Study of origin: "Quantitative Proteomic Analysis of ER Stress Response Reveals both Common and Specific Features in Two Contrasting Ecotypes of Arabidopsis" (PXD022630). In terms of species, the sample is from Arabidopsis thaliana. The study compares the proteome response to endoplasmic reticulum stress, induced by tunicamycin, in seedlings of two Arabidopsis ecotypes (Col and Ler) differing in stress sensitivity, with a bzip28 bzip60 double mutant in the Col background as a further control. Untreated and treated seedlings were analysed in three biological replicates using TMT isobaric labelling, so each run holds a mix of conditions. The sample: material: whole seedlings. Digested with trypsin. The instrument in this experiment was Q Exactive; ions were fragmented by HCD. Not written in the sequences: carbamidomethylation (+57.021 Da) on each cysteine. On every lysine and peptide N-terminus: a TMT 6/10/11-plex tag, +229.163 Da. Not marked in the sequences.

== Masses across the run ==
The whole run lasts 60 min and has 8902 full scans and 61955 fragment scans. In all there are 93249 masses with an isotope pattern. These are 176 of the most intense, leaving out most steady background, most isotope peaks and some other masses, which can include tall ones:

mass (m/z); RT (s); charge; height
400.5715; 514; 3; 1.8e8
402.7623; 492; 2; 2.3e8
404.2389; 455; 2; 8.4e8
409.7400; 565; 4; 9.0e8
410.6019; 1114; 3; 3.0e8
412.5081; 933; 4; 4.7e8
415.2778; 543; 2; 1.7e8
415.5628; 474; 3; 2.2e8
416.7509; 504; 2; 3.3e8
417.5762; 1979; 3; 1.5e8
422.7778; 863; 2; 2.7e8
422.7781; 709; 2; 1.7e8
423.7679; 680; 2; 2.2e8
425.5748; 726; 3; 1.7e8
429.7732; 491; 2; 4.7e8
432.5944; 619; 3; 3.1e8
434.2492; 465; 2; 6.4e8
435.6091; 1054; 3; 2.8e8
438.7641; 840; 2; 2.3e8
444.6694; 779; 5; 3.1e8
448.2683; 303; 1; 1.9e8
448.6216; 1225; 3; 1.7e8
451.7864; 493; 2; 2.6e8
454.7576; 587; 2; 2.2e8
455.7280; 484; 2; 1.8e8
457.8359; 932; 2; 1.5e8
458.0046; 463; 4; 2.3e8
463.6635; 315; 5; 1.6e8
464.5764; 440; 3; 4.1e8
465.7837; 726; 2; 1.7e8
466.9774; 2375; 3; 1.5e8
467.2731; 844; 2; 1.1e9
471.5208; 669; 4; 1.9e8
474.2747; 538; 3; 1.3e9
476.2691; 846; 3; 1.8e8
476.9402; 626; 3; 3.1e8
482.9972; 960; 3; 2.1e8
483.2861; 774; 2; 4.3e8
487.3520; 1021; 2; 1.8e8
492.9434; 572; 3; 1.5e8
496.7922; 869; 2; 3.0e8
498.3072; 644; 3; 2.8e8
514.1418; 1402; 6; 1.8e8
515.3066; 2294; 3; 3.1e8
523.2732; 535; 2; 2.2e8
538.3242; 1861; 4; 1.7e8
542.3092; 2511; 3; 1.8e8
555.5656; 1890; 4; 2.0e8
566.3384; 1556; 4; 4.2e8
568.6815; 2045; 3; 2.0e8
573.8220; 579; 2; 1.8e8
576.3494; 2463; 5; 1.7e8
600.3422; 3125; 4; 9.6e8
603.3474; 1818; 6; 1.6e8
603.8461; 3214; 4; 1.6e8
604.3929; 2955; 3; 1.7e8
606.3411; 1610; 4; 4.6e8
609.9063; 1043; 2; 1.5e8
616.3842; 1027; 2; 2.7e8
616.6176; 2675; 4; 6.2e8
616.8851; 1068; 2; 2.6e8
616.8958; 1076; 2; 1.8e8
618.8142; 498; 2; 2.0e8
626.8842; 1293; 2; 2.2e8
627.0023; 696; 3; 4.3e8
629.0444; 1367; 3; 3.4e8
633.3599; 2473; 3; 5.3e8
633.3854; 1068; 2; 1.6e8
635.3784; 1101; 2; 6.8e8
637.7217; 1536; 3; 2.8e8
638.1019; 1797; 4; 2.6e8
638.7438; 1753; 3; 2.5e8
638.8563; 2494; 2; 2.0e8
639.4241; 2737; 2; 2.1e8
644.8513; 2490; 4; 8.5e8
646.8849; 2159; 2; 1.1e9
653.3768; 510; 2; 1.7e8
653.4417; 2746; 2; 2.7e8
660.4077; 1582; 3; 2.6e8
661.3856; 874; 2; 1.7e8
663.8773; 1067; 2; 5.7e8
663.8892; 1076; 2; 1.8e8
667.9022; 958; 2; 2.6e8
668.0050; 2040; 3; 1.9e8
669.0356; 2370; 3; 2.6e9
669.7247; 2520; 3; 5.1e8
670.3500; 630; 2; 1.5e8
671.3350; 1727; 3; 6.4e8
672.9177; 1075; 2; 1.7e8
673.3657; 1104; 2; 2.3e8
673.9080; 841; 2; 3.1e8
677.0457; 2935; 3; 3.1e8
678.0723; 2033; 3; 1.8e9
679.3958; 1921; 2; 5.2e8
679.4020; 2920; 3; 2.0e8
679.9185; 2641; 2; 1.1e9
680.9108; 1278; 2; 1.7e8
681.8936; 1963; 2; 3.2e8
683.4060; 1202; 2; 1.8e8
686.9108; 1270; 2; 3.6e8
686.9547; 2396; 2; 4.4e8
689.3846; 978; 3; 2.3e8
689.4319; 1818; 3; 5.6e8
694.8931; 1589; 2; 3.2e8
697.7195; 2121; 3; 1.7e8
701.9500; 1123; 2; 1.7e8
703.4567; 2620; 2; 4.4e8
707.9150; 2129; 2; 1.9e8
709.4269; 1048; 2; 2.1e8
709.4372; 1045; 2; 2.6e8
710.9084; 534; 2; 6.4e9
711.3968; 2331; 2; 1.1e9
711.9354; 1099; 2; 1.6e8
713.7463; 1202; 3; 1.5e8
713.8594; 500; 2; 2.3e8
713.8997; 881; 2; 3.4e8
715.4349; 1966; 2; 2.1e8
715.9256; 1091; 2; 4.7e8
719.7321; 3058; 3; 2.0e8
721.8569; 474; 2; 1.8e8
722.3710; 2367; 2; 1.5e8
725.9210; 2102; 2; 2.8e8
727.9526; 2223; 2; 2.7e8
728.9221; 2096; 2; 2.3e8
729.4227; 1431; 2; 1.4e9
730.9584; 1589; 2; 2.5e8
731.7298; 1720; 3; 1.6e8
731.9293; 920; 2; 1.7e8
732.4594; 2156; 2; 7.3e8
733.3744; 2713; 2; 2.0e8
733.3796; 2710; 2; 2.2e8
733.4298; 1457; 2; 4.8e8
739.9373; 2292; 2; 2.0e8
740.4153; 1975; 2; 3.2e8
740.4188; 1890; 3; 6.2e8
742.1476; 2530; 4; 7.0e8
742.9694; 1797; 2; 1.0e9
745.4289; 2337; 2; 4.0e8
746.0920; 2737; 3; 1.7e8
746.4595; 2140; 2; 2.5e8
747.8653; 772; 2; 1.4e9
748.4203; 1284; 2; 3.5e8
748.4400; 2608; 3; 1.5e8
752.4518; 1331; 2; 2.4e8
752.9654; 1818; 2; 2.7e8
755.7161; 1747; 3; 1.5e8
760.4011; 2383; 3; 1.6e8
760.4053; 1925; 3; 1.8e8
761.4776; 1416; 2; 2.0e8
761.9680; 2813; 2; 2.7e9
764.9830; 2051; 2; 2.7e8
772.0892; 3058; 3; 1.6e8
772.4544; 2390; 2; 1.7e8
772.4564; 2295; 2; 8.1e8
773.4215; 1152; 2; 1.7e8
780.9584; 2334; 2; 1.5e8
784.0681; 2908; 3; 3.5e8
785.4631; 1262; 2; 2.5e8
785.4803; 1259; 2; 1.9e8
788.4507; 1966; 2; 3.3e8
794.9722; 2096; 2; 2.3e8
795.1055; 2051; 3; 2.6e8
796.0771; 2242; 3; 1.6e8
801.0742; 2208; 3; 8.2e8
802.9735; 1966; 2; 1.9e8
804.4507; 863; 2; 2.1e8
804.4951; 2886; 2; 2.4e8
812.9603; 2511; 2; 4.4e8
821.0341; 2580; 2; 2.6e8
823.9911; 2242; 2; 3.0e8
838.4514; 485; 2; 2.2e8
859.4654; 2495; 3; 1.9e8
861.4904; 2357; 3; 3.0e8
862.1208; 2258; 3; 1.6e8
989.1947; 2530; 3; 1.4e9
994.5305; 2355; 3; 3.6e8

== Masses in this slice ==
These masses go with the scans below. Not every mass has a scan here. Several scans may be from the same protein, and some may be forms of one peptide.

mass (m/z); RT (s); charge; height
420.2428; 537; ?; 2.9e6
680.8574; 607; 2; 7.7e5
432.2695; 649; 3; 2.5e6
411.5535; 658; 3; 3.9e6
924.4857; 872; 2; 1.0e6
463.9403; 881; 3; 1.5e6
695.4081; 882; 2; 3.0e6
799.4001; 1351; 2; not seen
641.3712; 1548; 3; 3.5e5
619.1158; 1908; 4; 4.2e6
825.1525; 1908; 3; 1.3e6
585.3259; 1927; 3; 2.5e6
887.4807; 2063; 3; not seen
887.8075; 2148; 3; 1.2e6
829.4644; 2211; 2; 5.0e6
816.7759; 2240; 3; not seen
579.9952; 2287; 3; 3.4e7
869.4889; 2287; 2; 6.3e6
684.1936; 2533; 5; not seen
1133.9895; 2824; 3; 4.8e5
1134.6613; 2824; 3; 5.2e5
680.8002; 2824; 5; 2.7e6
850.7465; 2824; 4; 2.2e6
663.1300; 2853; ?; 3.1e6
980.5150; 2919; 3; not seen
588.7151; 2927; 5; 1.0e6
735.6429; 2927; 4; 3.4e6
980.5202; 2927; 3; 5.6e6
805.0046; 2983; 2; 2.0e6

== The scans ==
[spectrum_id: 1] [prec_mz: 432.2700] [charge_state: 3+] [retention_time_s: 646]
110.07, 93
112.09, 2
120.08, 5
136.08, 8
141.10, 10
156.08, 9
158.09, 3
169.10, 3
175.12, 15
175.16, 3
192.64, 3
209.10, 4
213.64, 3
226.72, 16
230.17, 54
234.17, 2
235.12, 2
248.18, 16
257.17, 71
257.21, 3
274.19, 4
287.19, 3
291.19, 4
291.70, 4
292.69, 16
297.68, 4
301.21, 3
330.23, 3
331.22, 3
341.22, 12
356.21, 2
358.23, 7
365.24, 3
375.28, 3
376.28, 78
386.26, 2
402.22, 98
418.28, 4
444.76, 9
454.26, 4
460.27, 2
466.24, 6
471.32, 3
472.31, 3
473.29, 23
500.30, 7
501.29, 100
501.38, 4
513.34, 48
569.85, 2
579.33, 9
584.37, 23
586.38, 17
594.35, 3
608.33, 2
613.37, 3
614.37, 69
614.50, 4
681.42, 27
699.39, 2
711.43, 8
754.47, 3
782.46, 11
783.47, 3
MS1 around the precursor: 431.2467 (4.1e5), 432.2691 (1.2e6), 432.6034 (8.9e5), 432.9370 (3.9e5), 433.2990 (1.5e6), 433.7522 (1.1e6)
Peptide call: GDVLPAHK, near certain, 99%
Fragment assignments:
immonium H	110.07
PA-CO internal	141.10
PA internal	169.10
AH internal	209.10
cleaved tag	230.17
y2²⁺	257.17
b1	287.19
y3²⁺	292.69
y4²⁺	341.22
y1	376.28
b2	402.22
a3	473.29
b3	501.29
y2	513.34
y3	584.37
a4	586.38
b4	614.37
y4	681.42
b5	711.43
a6	754.47
b6	782.46
b6 isotope	783.47

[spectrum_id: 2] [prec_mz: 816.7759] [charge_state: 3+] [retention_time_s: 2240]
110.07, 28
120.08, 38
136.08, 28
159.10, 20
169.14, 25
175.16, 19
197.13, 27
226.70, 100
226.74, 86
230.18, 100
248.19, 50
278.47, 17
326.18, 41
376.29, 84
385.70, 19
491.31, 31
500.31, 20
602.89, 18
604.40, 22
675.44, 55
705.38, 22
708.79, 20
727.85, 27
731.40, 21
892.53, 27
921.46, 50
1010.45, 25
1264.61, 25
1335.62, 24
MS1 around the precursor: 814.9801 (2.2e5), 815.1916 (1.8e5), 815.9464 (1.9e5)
Peptide call: none found

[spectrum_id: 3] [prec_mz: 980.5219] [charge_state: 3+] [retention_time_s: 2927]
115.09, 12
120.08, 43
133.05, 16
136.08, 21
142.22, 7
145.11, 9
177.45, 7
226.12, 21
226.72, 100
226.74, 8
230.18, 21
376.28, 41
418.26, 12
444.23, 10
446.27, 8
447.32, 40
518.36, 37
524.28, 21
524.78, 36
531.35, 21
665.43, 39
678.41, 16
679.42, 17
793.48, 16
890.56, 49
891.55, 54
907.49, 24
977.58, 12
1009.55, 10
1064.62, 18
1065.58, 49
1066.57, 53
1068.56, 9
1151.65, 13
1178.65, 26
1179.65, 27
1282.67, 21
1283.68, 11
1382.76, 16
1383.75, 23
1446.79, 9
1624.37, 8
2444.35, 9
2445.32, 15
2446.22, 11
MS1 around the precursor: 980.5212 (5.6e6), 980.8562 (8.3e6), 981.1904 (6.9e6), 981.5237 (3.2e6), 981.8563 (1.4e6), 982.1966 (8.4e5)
Peptide call: TSIFNDTGLFGIYGCSSPQFAAK, near certain, 99%
Fragment assignments:
immonium F	120.08
immonium C(cam)	133.05
immonium Y	136.08
PQ internal	226.12
cleaved tag	230.18
y1	376.28
b2	418.26
PQFA internal	444.23
y2	447.32
y3	518.36
b3	531.35
y4	665.43
b4	678.41
y5	793.48
y6	890.56
y6 isotope	891.55
b6	907.49
y7	977.58
y8	1064.62
b8	1065.58
b9	1178.65
b9 isotope	1179.65
b11	1382.76
b11 isotope	1383.75

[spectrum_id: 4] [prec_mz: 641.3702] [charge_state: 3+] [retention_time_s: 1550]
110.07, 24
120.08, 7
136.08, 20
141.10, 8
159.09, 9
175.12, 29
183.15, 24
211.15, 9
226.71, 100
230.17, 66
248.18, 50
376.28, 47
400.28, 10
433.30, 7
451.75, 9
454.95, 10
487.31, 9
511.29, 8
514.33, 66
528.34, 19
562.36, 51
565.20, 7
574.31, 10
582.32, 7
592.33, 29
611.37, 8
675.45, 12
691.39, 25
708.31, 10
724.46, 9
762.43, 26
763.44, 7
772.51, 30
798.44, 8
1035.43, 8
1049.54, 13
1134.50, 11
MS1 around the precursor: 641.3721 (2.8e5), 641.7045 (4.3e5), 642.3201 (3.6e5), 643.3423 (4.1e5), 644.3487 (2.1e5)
Peptide call: SSSTVATGETPIWK, near certain, 98%
Fragment assignments:
immonium W	159.09
cleaved tag	230.17
y1	376.28
y2	562.36
b4-H2O	574.31
b4	592.33
y3	675.45
b5	691.39
b6	762.43
b6 isotope	763.44
y4	772.51
b9	1049.54

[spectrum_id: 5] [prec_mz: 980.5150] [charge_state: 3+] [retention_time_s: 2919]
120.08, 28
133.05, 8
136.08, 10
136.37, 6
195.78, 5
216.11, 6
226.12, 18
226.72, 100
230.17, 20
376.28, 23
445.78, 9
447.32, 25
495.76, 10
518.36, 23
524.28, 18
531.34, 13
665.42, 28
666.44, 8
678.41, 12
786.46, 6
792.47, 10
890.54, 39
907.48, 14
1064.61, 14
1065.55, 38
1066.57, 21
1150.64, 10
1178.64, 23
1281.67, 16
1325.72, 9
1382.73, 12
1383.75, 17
The same precursor as scan 3 and at about the same time. Shared peaks include that scan's b6, b9, y1, y2, y3, y4, y6 and y8.
Peptide call: TSIFNDTGLFGIYGCSSPQFAAK, near certain, 99%
Fragment assignments:
immonium F	120.08
immonium C(cam)	133.05
immonium Y	136.08
PQ internal	226.12
cleaved tag	230.17
y1	376.28
y6²⁺	445.78
y2	447.32
y3	518.36
b3	531.34
y4	665.42
y4 isotope	666.44
b4	678.41
b5	792.47
y6	890.54
b6	907.48
y8	1064.61
b8	1065.55
b8 isotope	1066.57
a9	1150.64
b9	1178.64
y10	1281.67
b10	1325.72
b11	1382.73
b11 isotope	1383.75

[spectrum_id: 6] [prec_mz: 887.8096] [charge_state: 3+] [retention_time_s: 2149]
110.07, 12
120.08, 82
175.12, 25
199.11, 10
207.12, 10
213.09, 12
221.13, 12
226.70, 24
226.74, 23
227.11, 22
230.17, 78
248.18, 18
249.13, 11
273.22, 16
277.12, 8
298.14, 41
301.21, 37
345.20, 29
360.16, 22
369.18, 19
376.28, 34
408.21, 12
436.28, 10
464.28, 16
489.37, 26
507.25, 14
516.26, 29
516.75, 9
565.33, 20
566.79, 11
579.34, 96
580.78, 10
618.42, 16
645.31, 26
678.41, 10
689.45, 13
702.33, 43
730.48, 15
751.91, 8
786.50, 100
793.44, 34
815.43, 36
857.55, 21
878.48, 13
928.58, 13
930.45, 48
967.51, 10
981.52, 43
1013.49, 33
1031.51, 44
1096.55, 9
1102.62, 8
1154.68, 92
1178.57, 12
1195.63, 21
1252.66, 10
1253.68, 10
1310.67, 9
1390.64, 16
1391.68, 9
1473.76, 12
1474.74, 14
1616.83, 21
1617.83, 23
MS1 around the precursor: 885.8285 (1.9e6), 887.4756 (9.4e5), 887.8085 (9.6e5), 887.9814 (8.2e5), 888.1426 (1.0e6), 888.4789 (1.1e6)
Peptide call: N[+0.9840]GGGEGLDTFETVPEAAPAELK, near certain, 98%
Fragment assignments:
immonium F	120.08
PE-CO internal	199.11
TF-CO internal	221.13
PE internal	227.11
cleaved tag	230.17
TF internal	249.13
FE internal	277.12
PEA internal	298.14
b1	345.20
PEAA internal	369.18
y1	376.28
y2	489.37
y3	618.42
b5	645.31
y4	689.45
b6	702.33
y5	786.50
b7	815.43
y6	857.55
y7	928.58
b8	930.45
b9-H2O	1013.49
b9	1031.51
y9	1154.68
b10	1178.57
b12-H2O	1390.64

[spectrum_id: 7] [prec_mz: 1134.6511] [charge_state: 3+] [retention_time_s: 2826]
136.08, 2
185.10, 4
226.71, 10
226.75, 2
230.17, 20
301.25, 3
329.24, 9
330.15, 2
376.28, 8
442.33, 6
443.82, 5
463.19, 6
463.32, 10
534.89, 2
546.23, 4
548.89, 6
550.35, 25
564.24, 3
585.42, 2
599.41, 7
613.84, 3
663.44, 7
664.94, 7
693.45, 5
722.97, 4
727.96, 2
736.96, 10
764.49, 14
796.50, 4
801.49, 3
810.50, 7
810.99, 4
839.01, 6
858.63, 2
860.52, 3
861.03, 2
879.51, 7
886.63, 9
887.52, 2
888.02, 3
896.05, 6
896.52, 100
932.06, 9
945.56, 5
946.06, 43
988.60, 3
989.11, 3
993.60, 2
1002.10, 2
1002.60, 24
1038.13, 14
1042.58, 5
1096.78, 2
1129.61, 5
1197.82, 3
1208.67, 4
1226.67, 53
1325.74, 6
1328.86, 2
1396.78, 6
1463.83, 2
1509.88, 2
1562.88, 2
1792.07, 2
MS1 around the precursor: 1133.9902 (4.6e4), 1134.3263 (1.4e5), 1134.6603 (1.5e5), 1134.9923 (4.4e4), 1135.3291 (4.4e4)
Peptide call: VISKPLTMGSFGDVLAVPSYDTISSK isolated at M+2, near certain, 99%
Fragment assignments:
immonium Y	136.08
PS internal	185.10
cleaved tag	230.17
a1	301.25
b1	329.24
y1	376.28
b2	442.33
b4²⁺	443.82
PSYD internal	463.19
y2	463.32
b6²⁺	548.89
y3	550.35
PSYDT internal	564.24
b7²⁺	599.41
y9²⁺	613.84
y4	663.44
b8²⁺	664.94
b9²⁺	693.45
b10-H2O²⁺	727.96
b10²⁺	736.96
y5	764.49
b11-H2O²⁺	801.49
b11²⁺	810.50
b12²⁺	839.01
a4	858.63
y6	879.51
b4	886.63
b13-H2O²⁺	887.52
b13-NH3²⁺	888.02
b13²⁺	896.52
b14²⁺	946.06
b15-H2O²⁺	993.60
b15²⁺	1002.60
b16²⁺	1038.13
y7	1042.58
b6	1096.78
y8	1129.61
b7	1197.82
y9-H2O	1208.67
y9	1226.67
y10	1325.74
b8	1328.86
y11	1396.78
y12	1509.88

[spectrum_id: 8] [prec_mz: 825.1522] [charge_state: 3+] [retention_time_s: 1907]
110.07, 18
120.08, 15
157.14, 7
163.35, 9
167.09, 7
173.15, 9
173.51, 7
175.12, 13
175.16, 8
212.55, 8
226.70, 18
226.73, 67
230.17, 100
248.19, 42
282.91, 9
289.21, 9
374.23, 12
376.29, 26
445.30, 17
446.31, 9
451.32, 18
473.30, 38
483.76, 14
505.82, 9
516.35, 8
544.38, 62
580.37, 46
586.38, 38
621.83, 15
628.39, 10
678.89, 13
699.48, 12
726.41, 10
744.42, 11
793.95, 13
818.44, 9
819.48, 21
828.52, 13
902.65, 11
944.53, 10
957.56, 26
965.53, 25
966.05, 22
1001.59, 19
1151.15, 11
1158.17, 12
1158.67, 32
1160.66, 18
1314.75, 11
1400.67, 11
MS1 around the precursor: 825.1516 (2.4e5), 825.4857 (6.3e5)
Peptide call: SGVIIEEIEDEEKPAK, near certain, 99%
Fragment assignments:
cleaved tag	230.17
a1	289.21
b2	374.23
y1	376.29
a3	445.30
a3 isotope	446.31
y4²⁺	451.32
b3	473.30
y3	544.38
y6²⁺	580.37
b4	586.38
b5	699.48
parent-NH3³⁺	819.48
b6	828.52
y12²⁺	944.53
b7	957.56
b13²⁺	965.53
b10	1314.75

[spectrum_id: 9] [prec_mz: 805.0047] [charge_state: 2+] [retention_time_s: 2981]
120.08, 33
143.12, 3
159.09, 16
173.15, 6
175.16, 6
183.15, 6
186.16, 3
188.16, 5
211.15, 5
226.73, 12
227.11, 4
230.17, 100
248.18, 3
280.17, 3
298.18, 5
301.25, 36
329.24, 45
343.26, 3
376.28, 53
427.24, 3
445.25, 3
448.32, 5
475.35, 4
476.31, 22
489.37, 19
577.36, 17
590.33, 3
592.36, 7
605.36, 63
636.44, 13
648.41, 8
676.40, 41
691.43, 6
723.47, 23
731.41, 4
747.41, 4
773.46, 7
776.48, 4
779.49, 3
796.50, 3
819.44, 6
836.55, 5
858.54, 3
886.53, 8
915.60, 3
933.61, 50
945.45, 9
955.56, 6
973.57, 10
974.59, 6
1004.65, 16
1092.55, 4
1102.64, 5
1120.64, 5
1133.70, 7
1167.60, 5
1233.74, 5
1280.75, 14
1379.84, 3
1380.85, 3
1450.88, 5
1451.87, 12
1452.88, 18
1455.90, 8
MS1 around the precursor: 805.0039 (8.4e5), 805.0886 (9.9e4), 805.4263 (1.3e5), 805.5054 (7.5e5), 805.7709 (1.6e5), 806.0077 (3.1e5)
Peptide call: VFEAPLSFLK, near certain, 99%
Fragment assignments:
immonium F	120.08
PL-CO internal	183.15
PL internal	211.15
cleaved tag	230.17
PLS-H2O internal	280.17
PLS internal	298.18
a1	301.25
b1	329.24
y1	376.28
PLSF internal	445.25
a2	448.32
b2	476.31
y2	489.37
a3	577.36
b3	605.36
y3	636.44
a4	648.41
b4	676.40
y4	723.47
b5	773.46
y5	836.55
a6	858.54
b6	886.53
y6-H2O	915.60
y6	933.61
b7-H2O	955.56
b7	973.57
b7 isotope	974.59
y7	1004.65
b8	1120.64
y8	1133.70
b9	1233.74
y9	1280.75

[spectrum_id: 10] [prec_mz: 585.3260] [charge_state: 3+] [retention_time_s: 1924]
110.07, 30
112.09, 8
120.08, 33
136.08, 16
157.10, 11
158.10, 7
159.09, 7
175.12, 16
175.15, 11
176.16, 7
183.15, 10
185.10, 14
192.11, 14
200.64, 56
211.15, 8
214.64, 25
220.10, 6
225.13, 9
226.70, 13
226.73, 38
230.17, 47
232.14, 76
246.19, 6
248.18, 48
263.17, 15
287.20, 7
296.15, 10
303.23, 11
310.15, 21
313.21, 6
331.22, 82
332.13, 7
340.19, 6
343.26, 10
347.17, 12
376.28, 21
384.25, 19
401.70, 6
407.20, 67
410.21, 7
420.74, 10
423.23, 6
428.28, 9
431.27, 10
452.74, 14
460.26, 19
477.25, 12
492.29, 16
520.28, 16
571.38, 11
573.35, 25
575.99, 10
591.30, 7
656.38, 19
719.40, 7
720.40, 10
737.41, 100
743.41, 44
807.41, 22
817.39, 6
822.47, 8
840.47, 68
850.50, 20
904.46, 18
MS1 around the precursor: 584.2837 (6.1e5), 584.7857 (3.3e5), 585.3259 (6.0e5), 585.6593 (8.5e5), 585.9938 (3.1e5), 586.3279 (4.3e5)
Peptide call: TPPPDLPSM[+15.9949]LLDGR, near certain, 99%
Fragment assignments:
immonium R-NH3	112.09
y1-NH3	158.10
y1	175.12
cleaved tag	230.17
y2	232.14
a1	303.23
PPD internal	310.15
b1	331.22
PSM[+15.9949] internal	332.13
y3	347.17
PPPD internal	407.20
y8-CH4SO²⁺	420.74
PPDL internal	423.23
b2	428.28
y8²⁺	452.74
y4	460.26
PPPDL internal	520.28
y5	573.35
y6-CH4SO	656.38
b5-H2O	719.40
b5	737.41
y7-CH4SO	743.41
y7	807.41
y8-CH4SO	840.47
b6	850.50
y8	904.46

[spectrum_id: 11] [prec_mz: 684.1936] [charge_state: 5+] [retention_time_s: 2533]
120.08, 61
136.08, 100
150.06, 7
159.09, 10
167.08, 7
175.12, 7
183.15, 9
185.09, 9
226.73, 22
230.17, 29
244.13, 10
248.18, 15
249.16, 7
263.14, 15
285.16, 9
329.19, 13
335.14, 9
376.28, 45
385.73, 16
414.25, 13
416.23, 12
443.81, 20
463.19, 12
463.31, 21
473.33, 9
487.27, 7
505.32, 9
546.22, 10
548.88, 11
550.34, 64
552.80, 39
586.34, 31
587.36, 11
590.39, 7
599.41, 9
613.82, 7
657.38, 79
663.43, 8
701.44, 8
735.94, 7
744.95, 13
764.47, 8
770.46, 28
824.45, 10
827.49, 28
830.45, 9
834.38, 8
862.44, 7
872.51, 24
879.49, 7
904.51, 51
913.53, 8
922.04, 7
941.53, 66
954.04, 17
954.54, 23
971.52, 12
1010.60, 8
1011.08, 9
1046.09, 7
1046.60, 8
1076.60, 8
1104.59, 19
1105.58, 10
Peptide call: VISKPLTM[+15.9949]GSFGDVLAVPSYDTISSK isolated at M+1, near certain, 99%
Fragment assignments:
immonium F	120.08
immonium Y	136.08
PS-H2O internal	167.08
PS internal	185.09
cleaved tag	230.17
y1	376.28
b4²⁺	443.81
PSYD internal	463.19
y2	463.31
b6²⁺	548.88
y3	550.34
b7-H2O²⁺	590.39
b7²⁺	599.41
y9²⁺	613.82
y4	663.43
b9²⁺	701.44
b10-H2O²⁺	735.94
b10²⁺	744.95
y5	764.47
y6	879.49
b13²⁺	904.51
b14²⁺	954.04
b14²⁺ isotope	954.54
b15²⁺	1010.60
b15²⁺ isotope	1011.08
b16²⁺	1046.09
b16²⁺ isotope	1046.60

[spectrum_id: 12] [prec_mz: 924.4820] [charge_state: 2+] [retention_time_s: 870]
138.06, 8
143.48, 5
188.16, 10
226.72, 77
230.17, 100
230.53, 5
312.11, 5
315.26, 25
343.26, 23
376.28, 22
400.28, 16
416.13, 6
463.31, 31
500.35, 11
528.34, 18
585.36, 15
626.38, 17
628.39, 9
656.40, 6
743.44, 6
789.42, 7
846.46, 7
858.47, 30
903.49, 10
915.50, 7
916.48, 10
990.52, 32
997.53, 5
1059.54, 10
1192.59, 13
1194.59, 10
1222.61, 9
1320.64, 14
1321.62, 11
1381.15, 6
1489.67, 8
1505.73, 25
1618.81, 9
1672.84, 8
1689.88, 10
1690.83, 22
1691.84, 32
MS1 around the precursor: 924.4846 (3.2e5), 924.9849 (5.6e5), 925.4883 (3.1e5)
Peptide call: IGQGASDSGGYYSK, very likely, 90%
Fragment assignments:
cleaved tag	230.17
a1	315.26
b1	343.26
y1	376.28
b2	400.28
y2	463.31
a3	500.35
b3	528.34
b4	585.36
y3	626.38
a5	628.39
b5	656.40
b6	743.44
y5	846.46
b7	858.47
y6	903.49
y7	990.52
b10	1059.54
y9	1192.59
a11	1194.59
b11	1222.61
y11	1320.64
y13	1505.73

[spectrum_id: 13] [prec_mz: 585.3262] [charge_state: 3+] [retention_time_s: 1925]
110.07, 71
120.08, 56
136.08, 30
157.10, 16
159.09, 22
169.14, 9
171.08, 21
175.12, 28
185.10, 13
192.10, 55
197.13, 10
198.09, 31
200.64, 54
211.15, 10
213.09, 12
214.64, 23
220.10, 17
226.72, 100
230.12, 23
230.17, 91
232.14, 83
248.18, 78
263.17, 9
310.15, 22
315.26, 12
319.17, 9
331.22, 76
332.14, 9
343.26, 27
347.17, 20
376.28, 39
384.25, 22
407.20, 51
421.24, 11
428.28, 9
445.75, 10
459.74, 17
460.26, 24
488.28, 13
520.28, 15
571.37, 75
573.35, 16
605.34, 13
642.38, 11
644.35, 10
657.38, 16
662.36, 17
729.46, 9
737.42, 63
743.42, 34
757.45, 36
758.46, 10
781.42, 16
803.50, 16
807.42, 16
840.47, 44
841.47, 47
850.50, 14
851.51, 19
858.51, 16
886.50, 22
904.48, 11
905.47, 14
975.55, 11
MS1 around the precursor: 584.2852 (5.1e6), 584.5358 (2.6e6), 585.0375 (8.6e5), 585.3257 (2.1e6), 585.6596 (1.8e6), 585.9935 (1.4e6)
The same precursor as scan 10 and at about the same time. Shared peaks include that scan's b6, y1, y2, y3, y4, y5, y7 and y8.
Peptide call: TPPPDLPSM[+15.9949]LLDGR, near certain, 99%
Fragment assignments:
y1	175.12
cleaved tag	230.17
y2	232.14
b1	331.22
y3	347.17
b2	428.28
y4	460.26
y5	573.35
b5	737.42
y7-CH4SO	743.42
y7	807.42
y8-CH4SO	840.47
y8-CH4SO isotope	841.47
b6	850.50
y8	904.48

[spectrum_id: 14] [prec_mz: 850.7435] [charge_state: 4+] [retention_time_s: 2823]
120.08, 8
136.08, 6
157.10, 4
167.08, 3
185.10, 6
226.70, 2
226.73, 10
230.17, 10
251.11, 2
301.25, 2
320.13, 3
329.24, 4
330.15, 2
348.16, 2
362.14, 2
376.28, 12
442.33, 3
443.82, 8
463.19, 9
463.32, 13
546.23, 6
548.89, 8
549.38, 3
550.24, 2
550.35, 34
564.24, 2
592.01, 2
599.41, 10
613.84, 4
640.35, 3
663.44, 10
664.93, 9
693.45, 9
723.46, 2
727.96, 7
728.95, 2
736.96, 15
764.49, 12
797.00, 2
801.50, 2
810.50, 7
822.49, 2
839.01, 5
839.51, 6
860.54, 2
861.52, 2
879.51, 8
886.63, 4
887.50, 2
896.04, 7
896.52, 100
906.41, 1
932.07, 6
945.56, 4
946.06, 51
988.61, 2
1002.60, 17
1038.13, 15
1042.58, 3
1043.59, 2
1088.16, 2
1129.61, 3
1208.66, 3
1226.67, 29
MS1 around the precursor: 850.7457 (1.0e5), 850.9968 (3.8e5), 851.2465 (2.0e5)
Peptide call: VISKPLTMGSFGDVLAVPSYDTISSK, near certain, 99%
Fragment assignments:
immonium F	120.08
immonium Y	136.08
PS-CO internal	157.10
PS-H2O internal	167.08
PS internal	185.10
cleaved tag	230.17
SY internal	251.11
a1	301.25
FGD internal	320.13
b1	329.24
PSY-H2O internal	330.15
PSY internal	348.16
y1	376.28
b2	442.33
b4²⁺	443.82
PSYD internal	463.19
y2	463.32
b6²⁺	548.89
b6²⁺ isotope	549.38
y3	550.35
PSYDT internal	564.24
b7²⁺	599.41
y9²⁺	613.84
y4	663.44
b8²⁺	664.93
b9²⁺	693.45
b10-H2O²⁺	727.96
b10²⁺	736.96
y5	764.49
b11-H2O²⁺	801.50
b11²⁺	810.50
b12²⁺	839.01
b12²⁺ isotope	839.51
y6	879.51
b4	886.63
b13²⁺	896.52
b14²⁺	946.06
b15²⁺	1002.60
b16²⁺	1038.13
y7	1042.58
y7 isotope	1043.59
y8	1129.61
y9-H2O	1208.66
y9	1226.67

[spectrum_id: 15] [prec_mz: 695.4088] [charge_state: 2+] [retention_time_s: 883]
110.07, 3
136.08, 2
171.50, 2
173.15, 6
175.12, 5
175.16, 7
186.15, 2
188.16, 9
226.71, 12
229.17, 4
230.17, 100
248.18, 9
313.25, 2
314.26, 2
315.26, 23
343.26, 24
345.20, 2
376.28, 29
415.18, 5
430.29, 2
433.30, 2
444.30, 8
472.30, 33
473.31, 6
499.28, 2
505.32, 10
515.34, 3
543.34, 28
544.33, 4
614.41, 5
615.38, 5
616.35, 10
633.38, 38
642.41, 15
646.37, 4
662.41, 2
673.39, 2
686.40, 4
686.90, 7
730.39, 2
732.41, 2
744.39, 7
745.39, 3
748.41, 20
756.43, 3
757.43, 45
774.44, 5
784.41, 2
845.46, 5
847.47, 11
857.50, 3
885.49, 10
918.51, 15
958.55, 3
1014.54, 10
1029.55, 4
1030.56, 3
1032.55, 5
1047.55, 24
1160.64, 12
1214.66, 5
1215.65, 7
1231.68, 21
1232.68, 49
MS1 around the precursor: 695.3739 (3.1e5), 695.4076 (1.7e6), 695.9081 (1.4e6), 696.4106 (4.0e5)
Peptide call: IEAVDQEK, near certain, 99%
Fragment assignments:
cleaved tag	230.17
a1	315.26
b1	343.26
y1	376.28
a2	444.30
b2	472.30
b2 isotope	473.31
y2	505.32
a3	515.34
b3	543.34
b3 isotope	544.33
a4	614.41
y3-H2O	615.38
y3-NH3	616.35
y3	633.38
b4	642.41
parent-H2O²⁺	686.40
parent-NH3²⁺	686.90
y4-H2O	730.39
y4	748.41
b5	757.43
y5	847.47
a6	857.50
b6	885.49
y6	918.51
b7	1014.54
y7-H2O	1029.55
y7-H2O isotope	1030.56
y7	1047.55

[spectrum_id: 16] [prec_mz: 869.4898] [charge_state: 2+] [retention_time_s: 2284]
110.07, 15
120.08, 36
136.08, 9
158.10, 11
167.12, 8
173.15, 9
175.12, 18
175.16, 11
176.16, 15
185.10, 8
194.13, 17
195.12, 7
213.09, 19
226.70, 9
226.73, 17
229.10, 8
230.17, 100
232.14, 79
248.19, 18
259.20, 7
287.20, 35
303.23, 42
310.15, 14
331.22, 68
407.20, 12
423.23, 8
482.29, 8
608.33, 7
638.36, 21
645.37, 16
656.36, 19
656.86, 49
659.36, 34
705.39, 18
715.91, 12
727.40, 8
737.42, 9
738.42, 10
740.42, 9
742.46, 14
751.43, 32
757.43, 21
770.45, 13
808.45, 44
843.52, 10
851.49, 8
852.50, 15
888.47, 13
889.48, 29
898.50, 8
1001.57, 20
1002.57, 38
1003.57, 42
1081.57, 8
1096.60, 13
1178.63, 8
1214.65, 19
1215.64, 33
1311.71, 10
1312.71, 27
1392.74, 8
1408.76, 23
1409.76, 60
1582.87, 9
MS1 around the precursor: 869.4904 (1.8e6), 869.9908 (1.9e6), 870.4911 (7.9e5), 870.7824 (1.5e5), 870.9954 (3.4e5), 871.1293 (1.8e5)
Compared with scan 10, the neutral mass is about 15.99 Da lighter. The peaks in common include that scan's b1, b5, y1 and y2. Shifted by that mass: scan 10's y8 to 888.47.
Peptide call: TPPPDLPSMLLDGR, very likely, 90%
Fragment assignments:
y1-NH3	158.10
y1	175.12
cleaved tag	230.17
y2	232.14
a1	303.23
b1	331.22
b5	737.42
y8	888.47
y9	1001.57

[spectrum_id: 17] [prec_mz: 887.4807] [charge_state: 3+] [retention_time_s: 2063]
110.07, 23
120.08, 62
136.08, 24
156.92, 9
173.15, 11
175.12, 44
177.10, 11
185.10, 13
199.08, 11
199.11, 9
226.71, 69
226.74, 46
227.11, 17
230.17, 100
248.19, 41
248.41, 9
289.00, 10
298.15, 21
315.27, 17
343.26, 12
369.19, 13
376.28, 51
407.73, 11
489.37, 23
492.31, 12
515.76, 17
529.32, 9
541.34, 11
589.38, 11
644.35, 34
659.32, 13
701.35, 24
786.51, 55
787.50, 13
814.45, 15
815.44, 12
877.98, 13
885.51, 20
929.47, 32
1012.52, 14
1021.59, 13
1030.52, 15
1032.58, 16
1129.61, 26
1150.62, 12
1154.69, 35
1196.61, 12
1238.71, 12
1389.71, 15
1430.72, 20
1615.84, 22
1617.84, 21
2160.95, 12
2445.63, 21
Compared with scan 6, this peptide measures about 0.99 Da lighter. Shared peaks include scan 6's y1, y2, y5 and y9. Moved by the same mass: that scan's b6 to 701.35, b8 to 929.47, b9 to 1030.52.
Peptide call: NGGGEGLDTFETVPEAAPAELK, very likely, 90%
Fragment assignments:
immonium F	120.08
cleaved tag	230.17
PEA internal	298.15
PEAA internal	369.19
y1	376.28
y2	489.37
y8²⁺	529.32
b6	701.35
y5	786.51
y5 isotope	787.50
b8	929.47
b9-H2O	1012.52
b9	1030.52
y9	1154.69

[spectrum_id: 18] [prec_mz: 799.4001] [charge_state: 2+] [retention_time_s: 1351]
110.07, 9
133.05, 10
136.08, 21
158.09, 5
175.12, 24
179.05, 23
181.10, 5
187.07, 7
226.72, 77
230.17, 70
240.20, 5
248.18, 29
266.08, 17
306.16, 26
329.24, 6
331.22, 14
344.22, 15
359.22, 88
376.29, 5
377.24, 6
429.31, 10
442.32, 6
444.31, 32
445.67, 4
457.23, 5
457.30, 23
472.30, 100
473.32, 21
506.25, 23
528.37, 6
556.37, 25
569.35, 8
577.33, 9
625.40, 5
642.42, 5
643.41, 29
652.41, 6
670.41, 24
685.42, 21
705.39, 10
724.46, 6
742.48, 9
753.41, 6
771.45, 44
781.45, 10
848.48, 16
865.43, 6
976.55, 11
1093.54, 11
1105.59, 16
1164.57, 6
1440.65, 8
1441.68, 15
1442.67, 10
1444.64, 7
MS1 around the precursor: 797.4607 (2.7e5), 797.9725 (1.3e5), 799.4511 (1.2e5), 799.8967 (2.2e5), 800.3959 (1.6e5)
Peptide call: VLNEYQEVQSC, near certain, 99%
Fragment assignments:
immonium C(cam)	133.05
immonium Y	136.08
y1	179.05
cleaved tag	230.17
y2	266.08
b1	329.24
b2	442.32
a3	528.37
b3	556.37
b4	685.42
b5	848.48
b6	976.55
b7	1105.59

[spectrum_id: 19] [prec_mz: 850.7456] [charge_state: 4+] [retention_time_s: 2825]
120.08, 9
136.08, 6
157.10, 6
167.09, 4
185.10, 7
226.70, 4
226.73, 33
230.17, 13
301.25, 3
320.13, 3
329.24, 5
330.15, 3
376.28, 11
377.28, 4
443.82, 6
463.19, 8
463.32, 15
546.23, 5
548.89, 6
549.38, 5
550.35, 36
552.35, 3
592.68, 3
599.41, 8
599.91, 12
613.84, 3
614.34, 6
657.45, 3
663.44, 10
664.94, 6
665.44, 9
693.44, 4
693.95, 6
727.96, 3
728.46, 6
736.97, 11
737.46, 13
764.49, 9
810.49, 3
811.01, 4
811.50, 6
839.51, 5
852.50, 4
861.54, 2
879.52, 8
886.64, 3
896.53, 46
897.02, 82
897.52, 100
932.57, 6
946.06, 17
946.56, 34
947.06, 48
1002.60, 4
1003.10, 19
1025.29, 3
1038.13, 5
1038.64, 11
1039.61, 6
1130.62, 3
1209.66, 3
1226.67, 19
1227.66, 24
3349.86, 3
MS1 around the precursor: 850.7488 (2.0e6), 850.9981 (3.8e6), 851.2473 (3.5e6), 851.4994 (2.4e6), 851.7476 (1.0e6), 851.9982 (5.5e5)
The same precursor as scan 14 and at about the same time. Recurring here: that scan's y1, y2, y3, y4, y5, y6, y9 and y9²⁺.
Peptide call: VISKPLTMGSFGDVLAVPSYDTISSK, near certain, 99%
Fragment assignments:
immonium F	120.08
immonium Y	136.08
cleaved tag	230.17
a1	301.25
FGD internal	320.13
b1	329.24
y1	376.28
y1 isotope	377.28
b4²⁺	443.82
PSYD internal	463.19
y2	463.32
b6²⁺	548.89
y3	550.35
b7²⁺	599.41
b7²⁺ isotope	599.91
y9²⁺	613.84
y4	663.44
b8²⁺	664.94
b8²⁺ isotope	665.44
b9²⁺	693.44
b10-H2O²⁺	727.96
b10-NH3²⁺	728.46
b10²⁺	736.97
b10²⁺ isotope	737.46
y5	764.49
b11²⁺	810.49
b11²⁺ isotope	811.01
b11²⁺ 2nd isotope	811.50
y6	879.52
b4	886.64
b13²⁺	896.53
b13²⁺ isotope	897.02
b13²⁺ 2nd isotope	897.52
b14²⁺	946.06
b14²⁺ isotope	946.56
b14²⁺ 2nd isotope	947.06
b15²⁺	1002.60
b16²⁺	1038.13
b16²⁺ isotope	1038.64
y9-NH3	1209.66
y9	1226.67
y9 isotope	1227.66

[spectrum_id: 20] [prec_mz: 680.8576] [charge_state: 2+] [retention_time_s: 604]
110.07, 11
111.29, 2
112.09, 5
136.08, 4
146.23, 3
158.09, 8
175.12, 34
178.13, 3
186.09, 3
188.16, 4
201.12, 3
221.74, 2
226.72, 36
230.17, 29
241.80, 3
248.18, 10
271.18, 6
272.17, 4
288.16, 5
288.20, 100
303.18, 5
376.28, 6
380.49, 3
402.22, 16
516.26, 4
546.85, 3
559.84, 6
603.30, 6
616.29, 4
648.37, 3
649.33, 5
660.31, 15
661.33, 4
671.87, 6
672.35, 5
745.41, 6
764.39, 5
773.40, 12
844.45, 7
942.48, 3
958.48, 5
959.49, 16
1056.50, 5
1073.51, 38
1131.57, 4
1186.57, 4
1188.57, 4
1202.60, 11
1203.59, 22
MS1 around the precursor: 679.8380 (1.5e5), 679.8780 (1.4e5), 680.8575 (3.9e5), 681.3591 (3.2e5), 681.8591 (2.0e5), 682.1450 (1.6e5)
Peptide call: GDNSGLANDIR, near certain, 99%
Fragment assignments:
immonium R-NH3	112.09
y1-NH3	158.09
y1	175.12
AN internal	186.09
cleaved tag	230.17
y2-NH3	271.18
y2	288.20
b2	402.22
b3	516.26
b4	603.30
b5	660.31
b5 isotope	661.33
a6	745.41
b6	773.40
b7	844.45
b8	958.48
y9	959.49
b9	1073.51

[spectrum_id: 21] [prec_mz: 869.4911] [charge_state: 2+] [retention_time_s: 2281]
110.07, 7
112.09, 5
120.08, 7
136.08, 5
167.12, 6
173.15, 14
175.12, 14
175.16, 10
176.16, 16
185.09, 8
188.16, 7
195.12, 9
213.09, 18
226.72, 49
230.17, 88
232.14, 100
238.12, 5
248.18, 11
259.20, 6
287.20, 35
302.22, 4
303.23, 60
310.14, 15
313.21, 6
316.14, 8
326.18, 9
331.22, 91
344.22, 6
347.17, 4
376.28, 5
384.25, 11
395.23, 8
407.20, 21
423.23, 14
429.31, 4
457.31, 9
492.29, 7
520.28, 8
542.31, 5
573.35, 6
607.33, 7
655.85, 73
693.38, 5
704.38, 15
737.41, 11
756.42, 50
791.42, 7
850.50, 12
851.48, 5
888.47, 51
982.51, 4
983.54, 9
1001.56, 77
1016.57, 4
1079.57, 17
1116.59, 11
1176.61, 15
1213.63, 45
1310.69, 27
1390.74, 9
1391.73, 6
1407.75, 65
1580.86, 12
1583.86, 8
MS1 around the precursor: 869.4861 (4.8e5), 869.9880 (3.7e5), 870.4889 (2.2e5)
Same precursor as scan 16 and at about the same time. The peaks in common include scan 16's b1, b5, y1, y2, y8 and y9.
Peptide call: TPPPDLPSMLLDGR, near certain, 99%
Fragment assignments:
immonium R-NH3	112.09
PP-CO internal	167.12
y1	175.12
PS internal	185.09
PP internal	195.12
PD internal	213.09
cleaved tag	230.17
y2	232.14
a1	303.23
PPD internal	310.14
PSM internal	316.14
PDL internal	326.18
b1	331.22
y3	347.17
PPPD internal	407.20
PPDL internal	423.23
PPPDL internal	520.28
PSMLL internal	542.31
y5	573.35
y11²⁺	607.33
y12²⁺	655.85
y6	704.38
b5	737.41
y7	791.42
b6	850.50
y8	888.47
y9-H2O	983.54
y9	1001.56
b8-H2O	1016.57
y10	1116.59
y11	1213.63
y12	1310.69
y13	1407.75

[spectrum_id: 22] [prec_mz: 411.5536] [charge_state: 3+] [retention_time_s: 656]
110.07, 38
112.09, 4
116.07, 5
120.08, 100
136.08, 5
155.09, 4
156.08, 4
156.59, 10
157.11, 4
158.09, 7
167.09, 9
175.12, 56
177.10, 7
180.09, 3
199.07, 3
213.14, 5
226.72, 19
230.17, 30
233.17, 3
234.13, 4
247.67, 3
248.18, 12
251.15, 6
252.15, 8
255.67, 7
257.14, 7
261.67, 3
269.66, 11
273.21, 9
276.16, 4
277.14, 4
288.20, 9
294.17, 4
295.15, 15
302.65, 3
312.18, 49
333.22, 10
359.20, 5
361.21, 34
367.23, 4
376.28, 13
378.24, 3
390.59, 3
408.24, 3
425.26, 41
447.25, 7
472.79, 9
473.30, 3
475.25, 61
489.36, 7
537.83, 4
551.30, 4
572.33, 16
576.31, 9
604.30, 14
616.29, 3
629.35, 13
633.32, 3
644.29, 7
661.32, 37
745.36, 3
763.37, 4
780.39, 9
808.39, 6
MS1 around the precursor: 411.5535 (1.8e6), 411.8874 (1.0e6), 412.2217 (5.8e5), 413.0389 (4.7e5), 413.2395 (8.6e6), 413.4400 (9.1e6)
Peptide call: MNEGFIHR, near certain, 99%
Fragment assignments:
immonium H	110.07
immonium R-NH3	112.09
immonium F	120.08
y2²⁺	156.59
y1-H2O	157.11
y1-NH3	158.09
y1	175.12
y3²⁺	213.14
cleaved tag	230.17
IH internal	251.15
y2-H2O	294.17
y2-NH3	295.15
y2	312.18
a1	333.22
b1	361.21
y3-NH3	408.24
y3	425.26
b2	475.25
y4	572.33
a3	576.31
b3	604.30
y5	629.35
a4	633.32
b4-NH3	644.29
b4	661.32
a5	780.39
b5	808.39

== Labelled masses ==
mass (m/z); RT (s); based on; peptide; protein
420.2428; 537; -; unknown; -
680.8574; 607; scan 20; GDNSGLANDIR; DNA helicase (A0A5S9WWT1)
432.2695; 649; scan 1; GDVLPAHK; DNA helicase (A0A5S9WWT1)
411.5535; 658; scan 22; MNEGFIHR; PYRD
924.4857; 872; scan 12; IGQGASDSGGYYSK; PYRD
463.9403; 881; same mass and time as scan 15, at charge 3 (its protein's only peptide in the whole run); IEAVDQEK; Bet v I/Major latex protein domain-containing protein (A0A5S9VMU6) (rests on one peptide)
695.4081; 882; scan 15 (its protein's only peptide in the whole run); IEAVDQEK; Bet v I/Major latex protein domain-containing protein (A0A5S9VMU6) (rests on one peptide)
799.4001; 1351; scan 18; VLNEYQEVQSC; MPPalpha1
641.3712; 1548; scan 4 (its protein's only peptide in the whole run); SSSTVATGETPIWK; TTL1 (rests on one peptide)
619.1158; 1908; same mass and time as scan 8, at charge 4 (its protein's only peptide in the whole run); SGVIIEEIEDEEKPAK; FKBP53 (rests on one peptide)
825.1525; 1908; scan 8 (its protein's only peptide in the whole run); SGVIIEEIEDEEKPAK; FKBP53 (rests on one peptide)
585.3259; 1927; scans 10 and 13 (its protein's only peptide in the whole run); TPPPDLPSM[+15.9949]LLDGR; CLPR3 (rests on one peptide)
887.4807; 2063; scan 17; NGGGEGLDTFETVPEAAPAELK; ELP2
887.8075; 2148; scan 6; N[+0.9840]GGGEGLDTFETVPEAAPAELK; ELP2
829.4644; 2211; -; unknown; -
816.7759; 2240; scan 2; unknown; -
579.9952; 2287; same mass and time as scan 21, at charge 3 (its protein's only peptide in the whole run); TPPPDLPSMLLDGR; CLPR3 (rests on one peptide)
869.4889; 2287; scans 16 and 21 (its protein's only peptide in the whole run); TPPPDLPSMLLDGR; CLPR3 (rests on one peptide)
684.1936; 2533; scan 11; VISKPLTM[+15.9949]GSFGDVLAVPSYDTISSK isolated at M+1; MPPalpha1
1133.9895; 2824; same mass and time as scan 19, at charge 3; VISKPLTMGSFGDVLAVPSYDTISSK; MPPalpha1
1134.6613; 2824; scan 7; VISKPLTMGSFGDVLAVPSYDTISSK isolated at M+2; MPPalpha1
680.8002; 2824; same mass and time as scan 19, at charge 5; VISKPLTMGSFGDVLAVPSYDTISSK; MPPalpha1
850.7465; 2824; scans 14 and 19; VISKPLTMGSFGDVLAVPSYDTISSK; MPPalpha1
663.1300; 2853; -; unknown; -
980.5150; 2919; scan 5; TSIFNDTGLFGIYGCSSPQFAAK; MPPalpha1
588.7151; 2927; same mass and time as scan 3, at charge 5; TSIFNDTGLFGIYGCSSPQFAAK; MPPalpha1
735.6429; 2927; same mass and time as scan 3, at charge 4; TSIFNDTGLFGIYGCSSPQFAAK; MPPalpha1
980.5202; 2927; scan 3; TSIFNDTGLFGIYGCSSPQFAAK; MPPalpha1
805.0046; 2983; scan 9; VFEAPLSFLK; ELP2

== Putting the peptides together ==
- Scans 1 and 20: 2 peptides of DNA helicase (C24_LOCUS7248, A0A5S9WWT1). These scans cover residues 73-80 and 285-295 of its 639 residues.
- Scans 3, 5, 7, 11, 14, 18 and 19: 3 peptides of Probable mitochondrial-processing peptidase subunit alpha-1, mitochondrial (MPPalpha1, Q9ZU25). These scans cover residues 358-368, 372-394 and 476-501 of its 503 residues.
- Scans 6, 9 and 17: 2 peptides of Elongator complex protein 2 (ELP2, F4I1S7). These scans cover residues 494-503 and 553-574 of its 838 residues.
- Scans 12 and 22: 2 peptides of Riboflavin biosynthesis protein PYRD, chloroplastic (PYRD, Q8GWP5). These scans cover residues 205-212 and 236-249 of its 426 residues.